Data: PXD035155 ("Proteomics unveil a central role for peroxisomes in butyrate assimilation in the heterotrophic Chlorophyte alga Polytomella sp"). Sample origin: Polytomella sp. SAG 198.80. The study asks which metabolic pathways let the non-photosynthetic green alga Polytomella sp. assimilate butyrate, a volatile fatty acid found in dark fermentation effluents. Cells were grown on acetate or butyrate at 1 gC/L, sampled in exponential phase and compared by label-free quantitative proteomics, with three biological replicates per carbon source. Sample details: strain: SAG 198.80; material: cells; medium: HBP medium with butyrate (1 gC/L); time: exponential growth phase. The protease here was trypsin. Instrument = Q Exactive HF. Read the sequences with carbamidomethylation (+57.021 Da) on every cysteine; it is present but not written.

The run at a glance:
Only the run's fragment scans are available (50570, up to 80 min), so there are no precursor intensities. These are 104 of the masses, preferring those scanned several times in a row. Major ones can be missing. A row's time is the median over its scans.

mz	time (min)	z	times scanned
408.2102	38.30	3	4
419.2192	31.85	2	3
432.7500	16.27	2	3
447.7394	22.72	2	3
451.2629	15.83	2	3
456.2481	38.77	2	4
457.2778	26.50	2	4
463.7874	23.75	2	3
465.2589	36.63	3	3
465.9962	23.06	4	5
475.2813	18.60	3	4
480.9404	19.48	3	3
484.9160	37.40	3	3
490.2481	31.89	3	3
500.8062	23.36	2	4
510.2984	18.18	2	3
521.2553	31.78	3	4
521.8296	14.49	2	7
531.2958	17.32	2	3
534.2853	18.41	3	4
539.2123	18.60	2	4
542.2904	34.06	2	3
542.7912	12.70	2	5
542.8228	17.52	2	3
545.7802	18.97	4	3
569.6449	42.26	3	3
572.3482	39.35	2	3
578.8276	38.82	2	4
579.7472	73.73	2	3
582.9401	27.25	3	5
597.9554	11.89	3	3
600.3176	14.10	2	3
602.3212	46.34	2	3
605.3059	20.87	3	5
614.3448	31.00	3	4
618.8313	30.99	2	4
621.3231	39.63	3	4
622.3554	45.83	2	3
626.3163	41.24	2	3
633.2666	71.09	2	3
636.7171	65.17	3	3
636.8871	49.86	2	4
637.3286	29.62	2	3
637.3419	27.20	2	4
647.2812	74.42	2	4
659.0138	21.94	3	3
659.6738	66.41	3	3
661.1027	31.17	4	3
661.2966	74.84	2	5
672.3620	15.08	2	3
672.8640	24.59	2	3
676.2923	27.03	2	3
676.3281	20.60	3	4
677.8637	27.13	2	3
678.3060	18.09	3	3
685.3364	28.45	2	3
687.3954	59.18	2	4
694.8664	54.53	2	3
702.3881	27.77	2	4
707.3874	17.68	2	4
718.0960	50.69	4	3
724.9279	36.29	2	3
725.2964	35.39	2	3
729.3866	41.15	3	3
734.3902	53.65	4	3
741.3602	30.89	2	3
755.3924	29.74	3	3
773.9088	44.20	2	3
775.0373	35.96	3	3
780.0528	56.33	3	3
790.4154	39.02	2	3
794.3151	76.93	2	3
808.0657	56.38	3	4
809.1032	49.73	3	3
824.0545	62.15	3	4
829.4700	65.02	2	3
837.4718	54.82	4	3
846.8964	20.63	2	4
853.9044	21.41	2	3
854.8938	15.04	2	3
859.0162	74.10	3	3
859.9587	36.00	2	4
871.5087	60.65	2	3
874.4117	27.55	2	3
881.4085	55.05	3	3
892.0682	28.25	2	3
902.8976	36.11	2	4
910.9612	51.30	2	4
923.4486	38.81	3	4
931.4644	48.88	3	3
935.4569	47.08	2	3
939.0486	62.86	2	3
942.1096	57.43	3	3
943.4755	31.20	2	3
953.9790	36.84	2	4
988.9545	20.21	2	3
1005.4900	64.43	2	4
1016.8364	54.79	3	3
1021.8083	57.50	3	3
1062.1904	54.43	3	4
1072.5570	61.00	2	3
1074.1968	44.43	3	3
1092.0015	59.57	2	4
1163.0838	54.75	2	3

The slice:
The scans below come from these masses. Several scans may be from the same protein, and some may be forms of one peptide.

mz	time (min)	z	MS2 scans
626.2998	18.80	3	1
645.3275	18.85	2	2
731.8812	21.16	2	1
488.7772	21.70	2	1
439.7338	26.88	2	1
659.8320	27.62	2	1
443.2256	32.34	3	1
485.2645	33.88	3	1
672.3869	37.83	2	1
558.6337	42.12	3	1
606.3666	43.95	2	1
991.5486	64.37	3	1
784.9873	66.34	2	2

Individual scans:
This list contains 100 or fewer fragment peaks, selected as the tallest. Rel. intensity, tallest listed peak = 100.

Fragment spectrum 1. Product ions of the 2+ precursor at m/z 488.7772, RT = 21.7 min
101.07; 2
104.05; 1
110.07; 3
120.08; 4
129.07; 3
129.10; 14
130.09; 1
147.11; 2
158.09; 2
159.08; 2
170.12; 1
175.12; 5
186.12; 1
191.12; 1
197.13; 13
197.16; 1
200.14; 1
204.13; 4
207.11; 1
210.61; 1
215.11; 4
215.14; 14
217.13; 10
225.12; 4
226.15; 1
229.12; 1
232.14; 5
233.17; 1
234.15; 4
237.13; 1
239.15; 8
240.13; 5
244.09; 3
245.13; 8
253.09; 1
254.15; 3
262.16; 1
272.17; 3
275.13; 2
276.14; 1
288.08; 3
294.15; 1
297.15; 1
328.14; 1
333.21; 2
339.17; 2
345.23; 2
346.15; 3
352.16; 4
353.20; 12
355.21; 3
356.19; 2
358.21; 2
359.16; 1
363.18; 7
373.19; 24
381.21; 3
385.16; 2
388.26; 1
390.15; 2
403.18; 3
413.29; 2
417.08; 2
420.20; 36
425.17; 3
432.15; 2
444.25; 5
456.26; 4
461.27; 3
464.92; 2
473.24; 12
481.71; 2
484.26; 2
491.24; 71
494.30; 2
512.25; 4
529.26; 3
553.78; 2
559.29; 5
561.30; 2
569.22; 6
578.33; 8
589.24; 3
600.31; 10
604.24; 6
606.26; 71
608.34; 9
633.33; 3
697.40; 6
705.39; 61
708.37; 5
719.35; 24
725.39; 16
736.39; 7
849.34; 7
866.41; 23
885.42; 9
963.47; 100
Top candidate: ASIPFQVSK (98%)
Protein: Alpha-glucan water dikinase phosphohistidine-like domain-containing protein (PPAR00522_LOCUS15302, A0A7S0VAE2, Polytomella parva)
Peak identities:
ion	m/z
y1	147.11
y2	234.15
y3	333.21
y4	461.27
y5	608.34
y6	705.39
y6++	353.20
b2	159.08
y1-H2O	129.10
y1-NH3	130.09
y4-NH3	444.25
b3-H2O	254.15
b7-H2O	725.39
Imm-Q	101.07
Imm-F	120.08
Probable co-eluting peptide: EIQKPFLDAGMGR [z=3] - y1 175.12, y2 232.14, y3 363.18, y4 420.20, y5 491.24, y6 606.26, y7 719.35, y9 963.47

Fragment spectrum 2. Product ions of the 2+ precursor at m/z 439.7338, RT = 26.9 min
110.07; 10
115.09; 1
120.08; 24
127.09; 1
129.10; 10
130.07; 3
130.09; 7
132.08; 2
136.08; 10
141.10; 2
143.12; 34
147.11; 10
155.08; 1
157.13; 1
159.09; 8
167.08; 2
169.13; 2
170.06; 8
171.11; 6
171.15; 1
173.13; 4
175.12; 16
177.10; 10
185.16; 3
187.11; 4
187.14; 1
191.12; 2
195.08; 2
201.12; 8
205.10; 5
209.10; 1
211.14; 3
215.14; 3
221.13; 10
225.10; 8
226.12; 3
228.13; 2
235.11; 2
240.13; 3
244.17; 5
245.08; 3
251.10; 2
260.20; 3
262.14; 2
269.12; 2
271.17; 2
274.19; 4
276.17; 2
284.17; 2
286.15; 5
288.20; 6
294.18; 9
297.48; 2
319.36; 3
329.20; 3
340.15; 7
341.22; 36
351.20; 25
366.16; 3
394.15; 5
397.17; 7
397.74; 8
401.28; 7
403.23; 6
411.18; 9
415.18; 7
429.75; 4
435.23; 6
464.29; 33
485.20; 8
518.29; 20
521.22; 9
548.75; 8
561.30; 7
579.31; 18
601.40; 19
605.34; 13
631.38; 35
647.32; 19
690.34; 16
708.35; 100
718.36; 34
Top candidate: GIEDLGFK (99%)
Protein: ATP-dependent RNA helicase (PPAR00522_LOCUS13054, A0A7S0V161, Polytomella parva)
Peak identities:
ion	m/z
y1	147.11
y2	294.18
y3	351.20
y4	464.29
y5	579.31
y6	708.35
b2	171.11
b4	415.18
y1-H2O	129.10
y1-NH3	130.09
y2-H2O	276.17
y5-H2O	561.30
y6-H2O	690.34
b4-H2O	397.17
a2	143.12
Imm-F	120.08

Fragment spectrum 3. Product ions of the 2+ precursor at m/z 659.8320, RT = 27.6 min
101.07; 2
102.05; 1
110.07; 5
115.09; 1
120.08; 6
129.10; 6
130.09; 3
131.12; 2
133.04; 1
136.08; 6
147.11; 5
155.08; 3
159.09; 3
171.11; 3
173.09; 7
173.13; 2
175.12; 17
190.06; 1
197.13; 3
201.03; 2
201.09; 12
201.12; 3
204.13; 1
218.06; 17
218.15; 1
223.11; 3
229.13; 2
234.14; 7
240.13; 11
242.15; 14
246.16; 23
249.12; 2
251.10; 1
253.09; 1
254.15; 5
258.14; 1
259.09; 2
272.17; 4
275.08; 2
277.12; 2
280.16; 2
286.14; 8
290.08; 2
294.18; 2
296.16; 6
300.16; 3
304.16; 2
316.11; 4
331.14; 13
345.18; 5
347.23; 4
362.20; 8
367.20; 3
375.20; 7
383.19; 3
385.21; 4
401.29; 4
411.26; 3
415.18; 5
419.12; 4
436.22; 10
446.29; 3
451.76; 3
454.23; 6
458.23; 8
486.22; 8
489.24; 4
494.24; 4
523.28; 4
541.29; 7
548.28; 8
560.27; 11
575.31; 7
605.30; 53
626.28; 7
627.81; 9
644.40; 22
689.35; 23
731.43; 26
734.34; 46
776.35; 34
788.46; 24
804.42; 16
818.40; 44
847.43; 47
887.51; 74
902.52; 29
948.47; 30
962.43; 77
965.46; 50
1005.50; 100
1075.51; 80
Top candidate: EALGTLEGWQSK (99%)
Protein: t-SNARE coiled-coil homology domain-containing protein (PPAR00522_LOCUS14422, A0A7S0V3Z0, Polytomella parva)
Peak identities:
ion	m/z
y1	147.11
y2	234.14
y3	362.20
y4	548.28
y5	605.30
y6	734.34
y7	847.43
y8	948.47
y9	1005.50
b2	201.09
y1-H2O	129.10
y1-NH3	130.09
y3-NH3	345.18
y9-H2O++	494.24
b3-H2O	296.16
b5-H2O	454.23
a1	102.05
a2	173.09
int(ALG)	242.15
int(LEG)	300.16
Imm-Q	101.07
Imm-W	159.09

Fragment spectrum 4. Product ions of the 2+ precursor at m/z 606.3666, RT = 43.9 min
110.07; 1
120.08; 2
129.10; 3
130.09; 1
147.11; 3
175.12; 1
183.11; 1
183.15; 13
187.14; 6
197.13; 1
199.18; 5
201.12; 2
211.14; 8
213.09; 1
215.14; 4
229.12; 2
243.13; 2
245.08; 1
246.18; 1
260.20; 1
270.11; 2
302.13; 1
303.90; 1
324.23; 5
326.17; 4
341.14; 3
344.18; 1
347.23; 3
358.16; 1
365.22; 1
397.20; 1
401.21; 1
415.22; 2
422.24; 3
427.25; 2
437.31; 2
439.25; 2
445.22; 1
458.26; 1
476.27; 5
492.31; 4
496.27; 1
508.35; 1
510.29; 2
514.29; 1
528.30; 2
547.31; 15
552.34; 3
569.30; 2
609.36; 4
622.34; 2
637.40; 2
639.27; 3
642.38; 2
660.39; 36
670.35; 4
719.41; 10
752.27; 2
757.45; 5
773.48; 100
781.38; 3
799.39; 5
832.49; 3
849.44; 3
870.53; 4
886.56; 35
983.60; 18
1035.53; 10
Top candidate: LDPILLAETVK (99%)
Protein: Alpha-glucan water dikinase phosphohistidine-like domain-containing protein (PPAR00522_LOCUS15302, A0A7S0VAE2, Polytomella parva)
Peak identities:
ion	m/z
y1	147.11
y2	246.18
y3	347.23
y4	476.27
y5	547.31
y6	660.39
y7	773.48
y8	886.56
y9	983.60
y9++	492.31
b2	229.12
b3	326.17
b4	439.25
b5	552.34
y1-H2O	129.10
y1-NH3	130.09
y4-H2O	458.26
y6-H2O	642.38
a2	201.12
int(PI-CO)	183.15
int(PI)	211.14
int(DP)	213.09
int(AET)	302.13
int(PIL)	324.23
int(LAET)	415.22
int(LLAE)	427.25
int(PILL)	437.31
int(PILLA)	508.35

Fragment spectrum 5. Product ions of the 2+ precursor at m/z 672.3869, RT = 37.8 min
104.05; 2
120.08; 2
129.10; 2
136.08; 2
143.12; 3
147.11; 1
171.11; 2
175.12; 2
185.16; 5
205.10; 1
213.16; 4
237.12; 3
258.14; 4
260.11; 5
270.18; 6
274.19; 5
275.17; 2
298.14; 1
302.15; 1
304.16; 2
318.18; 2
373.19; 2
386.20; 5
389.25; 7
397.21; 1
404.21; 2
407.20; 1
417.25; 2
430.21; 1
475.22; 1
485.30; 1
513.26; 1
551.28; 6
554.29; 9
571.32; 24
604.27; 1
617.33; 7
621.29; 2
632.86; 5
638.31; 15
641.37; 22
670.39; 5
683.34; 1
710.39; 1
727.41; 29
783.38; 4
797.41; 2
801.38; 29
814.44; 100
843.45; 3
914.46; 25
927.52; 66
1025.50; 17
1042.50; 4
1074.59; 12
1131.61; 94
Top candidate: LVGFISGVPAEVR (99%)
Protein: Glycylpeptide N-tetradecanoyltransferase (PPAR00522_LOCUS17394, A0A7S0VEK5, Polytomella parva)
Peak identities:
ion	m/z
y1	175.12
y2	274.19
y5	571.32
y6	670.39
y7	727.41
y8	814.44
y9	927.52
y10	1074.59
y11	1131.61
b2	213.16
b3	270.18
b4	417.25
y3-NH3	386.20
y5-NH3	554.29
y7-NH3	710.39
y8-NH3	797.41
a2	185.16
a4	389.25
int(GF)	205.10
int(ISG)	258.14
int(PAE)	298.14
int(VGF)	304.16
int(GFI)	318.18
int(VPAE)	397.21
Imm-F	120.08

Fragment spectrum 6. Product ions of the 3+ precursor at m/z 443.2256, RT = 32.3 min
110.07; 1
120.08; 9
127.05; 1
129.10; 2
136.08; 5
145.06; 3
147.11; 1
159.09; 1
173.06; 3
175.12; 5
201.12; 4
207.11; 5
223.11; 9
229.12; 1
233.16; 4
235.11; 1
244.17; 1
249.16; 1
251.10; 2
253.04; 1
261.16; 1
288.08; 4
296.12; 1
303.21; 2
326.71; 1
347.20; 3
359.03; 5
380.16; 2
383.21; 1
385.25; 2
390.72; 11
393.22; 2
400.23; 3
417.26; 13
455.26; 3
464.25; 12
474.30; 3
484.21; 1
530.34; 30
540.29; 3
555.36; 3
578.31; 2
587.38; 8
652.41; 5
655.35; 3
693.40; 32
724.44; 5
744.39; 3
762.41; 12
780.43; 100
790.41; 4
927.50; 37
Top candidate: DGDLFSYINKR (99%)
Protein: Protein kinase domain-containing protein (PPAR00522_LOCUS1216, A0A7S0Y9W3, Polytomella parva)
Peak identities:
ion	m/z
y1	175.12
y2	303.21
y3	417.26
y4	530.34
y5	693.40
y5++	347.20
y6	780.43
y6++	390.72
y7	927.50
y7++	464.25
y9++	578.31
b2	173.06
b3	288.08
y3-NH3	400.23
a2	145.06
int(DL-CO)	201.12
int(FS-CO)	207.11
int(SY-CO)	223.11
int(DL)	229.12
int(LF-CO)	233.16
int(FS)	235.11
int(SY)	251.10
int(LF)	261.16
Imm-F	120.08
Imm-Y	136.08

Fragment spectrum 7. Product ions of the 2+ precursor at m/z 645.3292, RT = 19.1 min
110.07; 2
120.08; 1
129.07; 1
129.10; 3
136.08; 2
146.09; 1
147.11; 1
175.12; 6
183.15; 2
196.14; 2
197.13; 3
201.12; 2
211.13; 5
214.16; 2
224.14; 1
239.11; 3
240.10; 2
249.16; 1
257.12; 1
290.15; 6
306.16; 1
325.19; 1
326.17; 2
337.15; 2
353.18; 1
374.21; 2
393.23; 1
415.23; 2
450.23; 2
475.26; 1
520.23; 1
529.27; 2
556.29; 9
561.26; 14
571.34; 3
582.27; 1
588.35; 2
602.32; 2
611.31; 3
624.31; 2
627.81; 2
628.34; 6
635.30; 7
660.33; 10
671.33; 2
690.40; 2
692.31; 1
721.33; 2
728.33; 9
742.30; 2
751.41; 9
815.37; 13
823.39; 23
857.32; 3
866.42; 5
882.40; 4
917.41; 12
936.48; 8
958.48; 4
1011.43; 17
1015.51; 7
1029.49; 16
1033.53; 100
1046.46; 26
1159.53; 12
Top candidate: QQPLYVGVDDR (99%)
Protein: ATP-dependent RNA helicase (PPAR00522_LOCUS13054, A0A7S0V161, Polytomella parva)
Peak identities:
ion	m/z
y1	175.12
y2	290.15
y5	561.26
y6	660.33
y7	823.39
y8	936.48
y9	1033.53
b2	257.12
y9-H2O	1015.51
b2-H2O	239.11
b2-NH3	240.10
b3-NH3	337.15
b4-NH3	450.23
int(PLY)	374.21
Imm-Y	136.08
Probable co-eluting peptide: QLETSGDYAFR [z=2] - y3 393.23, y4 556.29, y6 728.33, y7 815.37

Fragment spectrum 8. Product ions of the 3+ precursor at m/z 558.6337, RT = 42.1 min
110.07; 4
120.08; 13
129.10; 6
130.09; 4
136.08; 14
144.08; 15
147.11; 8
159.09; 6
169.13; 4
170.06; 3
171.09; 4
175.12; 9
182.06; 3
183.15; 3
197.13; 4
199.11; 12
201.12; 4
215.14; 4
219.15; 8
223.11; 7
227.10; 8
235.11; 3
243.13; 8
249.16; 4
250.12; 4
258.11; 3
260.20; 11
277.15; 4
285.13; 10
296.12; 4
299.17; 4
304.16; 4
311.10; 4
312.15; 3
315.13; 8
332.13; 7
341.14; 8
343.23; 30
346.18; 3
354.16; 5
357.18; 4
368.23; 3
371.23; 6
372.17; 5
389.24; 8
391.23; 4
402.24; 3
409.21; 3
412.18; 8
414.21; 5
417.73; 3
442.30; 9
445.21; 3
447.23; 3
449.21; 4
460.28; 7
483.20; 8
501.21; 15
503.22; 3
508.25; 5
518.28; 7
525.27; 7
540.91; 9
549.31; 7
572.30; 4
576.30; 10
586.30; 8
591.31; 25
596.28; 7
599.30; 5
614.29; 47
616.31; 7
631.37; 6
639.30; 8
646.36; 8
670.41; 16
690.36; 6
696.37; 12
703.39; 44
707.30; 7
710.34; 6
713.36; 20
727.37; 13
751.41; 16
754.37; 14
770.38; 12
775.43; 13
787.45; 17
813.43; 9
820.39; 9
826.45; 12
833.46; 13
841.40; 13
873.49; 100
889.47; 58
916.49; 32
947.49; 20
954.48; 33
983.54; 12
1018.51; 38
Top candidate: FHSELLNYIDVPVK (99%)
Protein: ATP-dependent RNA helicase (PPAR00522_LOCUS13054, A0A7S0V161, Polytomella parva)
Peak identities:
ion	m/z
y1	147.11
y3	343.23
y4	442.30
y6	670.41
b2	285.13
b4	501.21
b5	614.29
b6	727.37
y1-H2O	129.10
y1-NH3	130.09
b3-H2O	354.16
b4-H2O	483.20
b5-H2O	596.28
a5	586.30
int(DVP)	312.15
Imm-H	110.07
Imm-F	120.08
Imm-Y	136.08

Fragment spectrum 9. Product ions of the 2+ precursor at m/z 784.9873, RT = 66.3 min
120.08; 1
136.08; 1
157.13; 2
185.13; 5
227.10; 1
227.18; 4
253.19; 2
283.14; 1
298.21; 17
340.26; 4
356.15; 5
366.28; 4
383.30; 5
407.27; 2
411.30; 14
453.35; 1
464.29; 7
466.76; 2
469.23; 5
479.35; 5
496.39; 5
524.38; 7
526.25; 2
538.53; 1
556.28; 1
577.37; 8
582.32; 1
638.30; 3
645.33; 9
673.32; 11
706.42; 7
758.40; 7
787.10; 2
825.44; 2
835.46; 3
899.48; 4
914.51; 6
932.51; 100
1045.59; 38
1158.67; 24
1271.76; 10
Top candidate: ALLLLLPEELGFLK (99%)
Protein: ATP-dependent RNA helicase (PPAR00522_LOCUS13054, A0A7S0V161, Polytomella parva)
Peak identities:
ion	m/z
y3	407.27
y4	464.29
y5	577.37
y6	706.42
y7	835.46
y8	932.51
y8++	466.76
y9	1045.59
y10	1158.67
y11	1271.76
b2	185.13
b3	298.21
b4	411.30
b5	524.38
y8-H2O	914.51
a2	157.13
a4	383.30
a5	496.39
int(PE)	227.10
int(LL)	227.18
int(LLL)	340.26
int(PEE)	356.15
int(LPEE)	469.23
int(PEELG)	526.25
int(PEELGF)	673.32
Imm-F	120.08

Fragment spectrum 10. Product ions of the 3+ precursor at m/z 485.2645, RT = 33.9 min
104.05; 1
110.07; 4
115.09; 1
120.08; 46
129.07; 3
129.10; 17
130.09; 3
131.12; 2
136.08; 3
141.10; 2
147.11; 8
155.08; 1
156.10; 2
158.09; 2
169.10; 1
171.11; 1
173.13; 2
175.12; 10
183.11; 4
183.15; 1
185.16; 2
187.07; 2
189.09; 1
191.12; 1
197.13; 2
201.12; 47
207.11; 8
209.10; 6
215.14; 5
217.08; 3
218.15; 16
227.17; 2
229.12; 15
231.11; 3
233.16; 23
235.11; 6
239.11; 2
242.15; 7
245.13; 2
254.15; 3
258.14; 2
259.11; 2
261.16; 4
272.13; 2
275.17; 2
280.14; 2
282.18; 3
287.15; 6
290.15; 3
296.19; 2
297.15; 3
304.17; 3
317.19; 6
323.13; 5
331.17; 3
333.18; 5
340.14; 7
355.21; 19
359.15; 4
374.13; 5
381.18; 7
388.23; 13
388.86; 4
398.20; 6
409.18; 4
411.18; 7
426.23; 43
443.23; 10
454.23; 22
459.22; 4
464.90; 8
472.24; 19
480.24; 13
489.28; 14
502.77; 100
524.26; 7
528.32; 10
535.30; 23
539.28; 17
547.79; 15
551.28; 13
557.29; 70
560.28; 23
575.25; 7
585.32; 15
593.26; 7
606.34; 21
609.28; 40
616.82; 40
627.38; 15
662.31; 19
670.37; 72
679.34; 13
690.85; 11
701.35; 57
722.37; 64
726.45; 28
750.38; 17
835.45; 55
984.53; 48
Top candidate: DLLQNSLIMAHAK (85%); alternatively other (15%)
Protein: Glycylpeptide N-tetradecanoyltransferase (PPAR00522_LOCUS17394, A0A7S0VEK5, Polytomella parva)
Peak identities:
ion	m/z
y1	147.11
y2	218.15
y3	355.21
y5	557.29
y6	670.37
y9	984.53
b2	229.12
y1-H2O	129.10
y1-NH3	130.09
y10-H2O++	547.79
a2	201.12
int(AHA)	280.14
int(MAH)	340.14
int(MAHA)	411.18
Imm-M	104.05
Imm-H	110.07

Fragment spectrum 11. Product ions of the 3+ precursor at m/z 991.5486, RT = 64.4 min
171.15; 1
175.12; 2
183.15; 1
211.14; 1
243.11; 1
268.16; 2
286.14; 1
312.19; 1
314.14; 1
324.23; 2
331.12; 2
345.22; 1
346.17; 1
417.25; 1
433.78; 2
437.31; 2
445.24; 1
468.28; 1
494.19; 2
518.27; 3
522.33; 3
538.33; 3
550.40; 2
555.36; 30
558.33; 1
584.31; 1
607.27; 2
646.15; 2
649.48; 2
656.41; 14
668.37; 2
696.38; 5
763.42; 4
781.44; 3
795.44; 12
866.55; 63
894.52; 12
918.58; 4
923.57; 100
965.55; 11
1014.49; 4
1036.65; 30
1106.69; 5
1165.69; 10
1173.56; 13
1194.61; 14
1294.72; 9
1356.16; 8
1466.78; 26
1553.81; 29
Top candidate: ATSPTPIILLVNQASGDEELGPLTPLGLR (99%)
Protein: Alpha-glucan water dikinase phosphohistidine-like domain-containing protein (PPAR00522_LOCUS15302, A0A7S0VAE2, Polytomella parva)
Peak identities:
ion	m/z
y1	175.12
y3	345.22
y5	555.36
y6	656.41
y8	866.55
y8++	433.78
y9	923.57
y10	1036.65
y11	1165.69
y12	1294.72
y14	1466.78
y15	1553.81
b7	668.37
b8	781.44
b9	894.52
b11	1106.69
y5-NH3	538.33
y13-H2O++	696.38
int(PI-CO)	183.15
int(PI)	211.14
int(NQ)	243.11
int(TSP)	286.14
int(TPI)	312.19
int(NQA)	314.14
int(PII)	324.23
int(ASGD)	331.12
int(PIIL)	437.31
int(PTPII)	522.33
int(PIILL)	550.40

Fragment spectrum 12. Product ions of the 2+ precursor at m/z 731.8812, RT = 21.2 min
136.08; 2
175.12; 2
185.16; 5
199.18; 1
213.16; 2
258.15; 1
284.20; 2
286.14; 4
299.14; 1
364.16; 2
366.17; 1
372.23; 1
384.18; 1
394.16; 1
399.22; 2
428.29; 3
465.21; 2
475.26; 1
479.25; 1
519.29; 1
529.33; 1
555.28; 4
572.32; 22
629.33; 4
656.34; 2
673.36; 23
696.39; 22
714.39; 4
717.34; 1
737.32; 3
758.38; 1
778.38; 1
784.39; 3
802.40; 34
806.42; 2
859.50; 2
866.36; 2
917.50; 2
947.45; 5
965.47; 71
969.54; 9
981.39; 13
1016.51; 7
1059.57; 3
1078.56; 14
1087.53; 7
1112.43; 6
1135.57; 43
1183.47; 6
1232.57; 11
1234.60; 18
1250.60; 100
Top candidate: LVN[Deamidated]GLYETPSNVR (90%)
Protein: Protein kinase domain-containing protein (PPAR00522_LOCUS1216, A0A7S0Y9W3, Polytomella parva)
Peak identities:
ion	m/z
y1	175.12
y4	475.26
y5	572.32
y6	673.36
y7	802.40
y8	965.47
y9	1078.56
y10	1135.57
y11	1250.60
b2	213.16
y5-NH3	555.28
y6-NH3	656.34
y7-H2O	784.39
y8-H2O	947.45
a2	185.16
int(N[Deamidated]GL)	286.14
int(YET)	394.16
Imm-Y	136.08

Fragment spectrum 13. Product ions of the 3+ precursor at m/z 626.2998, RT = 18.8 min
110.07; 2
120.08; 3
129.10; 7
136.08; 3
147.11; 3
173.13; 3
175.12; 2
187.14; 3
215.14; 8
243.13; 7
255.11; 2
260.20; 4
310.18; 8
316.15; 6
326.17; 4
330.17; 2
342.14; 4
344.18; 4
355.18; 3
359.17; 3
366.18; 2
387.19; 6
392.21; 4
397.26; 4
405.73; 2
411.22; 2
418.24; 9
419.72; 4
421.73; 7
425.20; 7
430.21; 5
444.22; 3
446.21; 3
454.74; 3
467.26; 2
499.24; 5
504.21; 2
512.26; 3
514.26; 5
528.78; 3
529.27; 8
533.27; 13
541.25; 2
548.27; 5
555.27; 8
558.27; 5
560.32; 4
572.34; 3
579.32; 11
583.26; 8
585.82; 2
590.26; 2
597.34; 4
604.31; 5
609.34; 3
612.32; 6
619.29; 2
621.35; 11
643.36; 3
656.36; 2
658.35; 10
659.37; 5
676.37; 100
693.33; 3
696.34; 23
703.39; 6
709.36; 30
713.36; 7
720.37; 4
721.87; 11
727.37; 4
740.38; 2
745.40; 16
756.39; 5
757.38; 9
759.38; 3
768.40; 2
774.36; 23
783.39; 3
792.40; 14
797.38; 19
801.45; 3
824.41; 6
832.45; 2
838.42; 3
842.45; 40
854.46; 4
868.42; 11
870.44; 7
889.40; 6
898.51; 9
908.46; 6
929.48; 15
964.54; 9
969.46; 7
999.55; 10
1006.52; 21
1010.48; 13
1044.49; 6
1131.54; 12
Top candidate: NPFAQSTSDSPANYHLK (99%)
Protein: Protein kinase domain-containing protein (PPAR00522_LOCUS1216, A0A7S0Y9W3, Polytomella parva)
Peak identities:
ion	m/z
y1	147.11
y2	260.20
y3	397.26
y4	560.32
y6	745.40
y7	842.45
y7++	421.73
y8	929.48
y10	1131.54
b3	359.17
b4	430.21
b5	558.27
y1-H2O	129.10
b3-NH3	342.14
b5-NH3	541.25
Imm-H	110.07
Imm-F	120.08
Imm-Y	136.08

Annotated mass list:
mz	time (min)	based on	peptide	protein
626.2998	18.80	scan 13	NPFAQSTSDSPANYHLK	Protein kinase domain-containing protein (A0A7S0Y9W3)
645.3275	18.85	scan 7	QQPLYVGVDDR	ATP-dependent RNA helicase (A0A7S0V161)
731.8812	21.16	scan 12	LVN[Deamidated]GLYETPSNVR	Protein kinase domain-containing protein (A0A7S0Y9W3)
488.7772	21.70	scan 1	ASIPFQVSK	Alpha-glucan water dikinase phosphohistidine-like domain-containing protein (A0A7S0VAE2)
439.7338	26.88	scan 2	GIEDLGFK	ATP-dependent RNA helicase (A0A7S0V161)
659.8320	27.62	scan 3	EALGTLEGWQSK	t-SNARE coiled-coil homology domain-containing protein (A0A7S0V3Z0)
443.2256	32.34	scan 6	DGDLFSYINKR	Protein kinase domain-containing protein (A0A7S0Y9W3)
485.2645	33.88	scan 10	DLLQNSLIMAHAK	Glycylpeptide N-tetradecanoyltransferase (A0A7S0VEK5)
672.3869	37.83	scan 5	LVGFISGVPAEVR	Glycylpeptide N-tetradecanoyltransferase (A0A7S0VEK5)
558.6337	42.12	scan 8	FHSELLNYIDVPVK	ATP-dependent RNA helicase (A0A7S0V161)
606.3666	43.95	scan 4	LDPILLAETVK	Alpha-glucan water dikinase phosphohistidine-like domain-containing protein (A0A7S0VAE2)
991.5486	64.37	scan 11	ATSPTPIILLVNQASGDEELGPLTPLGLR	Alpha-glucan water dikinase phosphohistidine-like domain-containing protein (A0A7S0VAE2)
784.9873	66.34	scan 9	ALLLLLPEELGFLK	ATP-dependent RNA helicase (A0A7S0V161)

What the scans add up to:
- Scans 1, 4 and 11: 3 peptides of Alpha-glucan water dikinase phosphohistidine-like domain-containing protein (PPAR00522_LOCUS15302, A0A7S0VAE2, Polytomella parva). These scans cover residues 85-93, 130-140 and 159-187 of its 231 residues.
- Scans 2, 7, 8 and 9: 4 peptides of ATP-dependent RNA helicase (PPAR00522_LOCUS13054, A0A7S0V161, Polytomella parva). These scans cover residues 121-128, 309-319, 368-381 and 454-467 of its 601 residues.
- Scans 5 and 10: 2 peptides of Glycylpeptide N-tetradecanoyltransferase (PPAR00522_LOCUS17394, A0A7S0VEK5, Polytomella parva). These scans cover residues 128-140 and 360-372 of its 434 residues.
- Scans 6, 12 and 13: 3 peptides of Protein kinase domain-containing protein (PPAR00522_LOCUS1216, A0A7S0Y9W3, Polytomella parva). These scans cover residues 101-111, 153-169 and 250-262 of its 365 residues.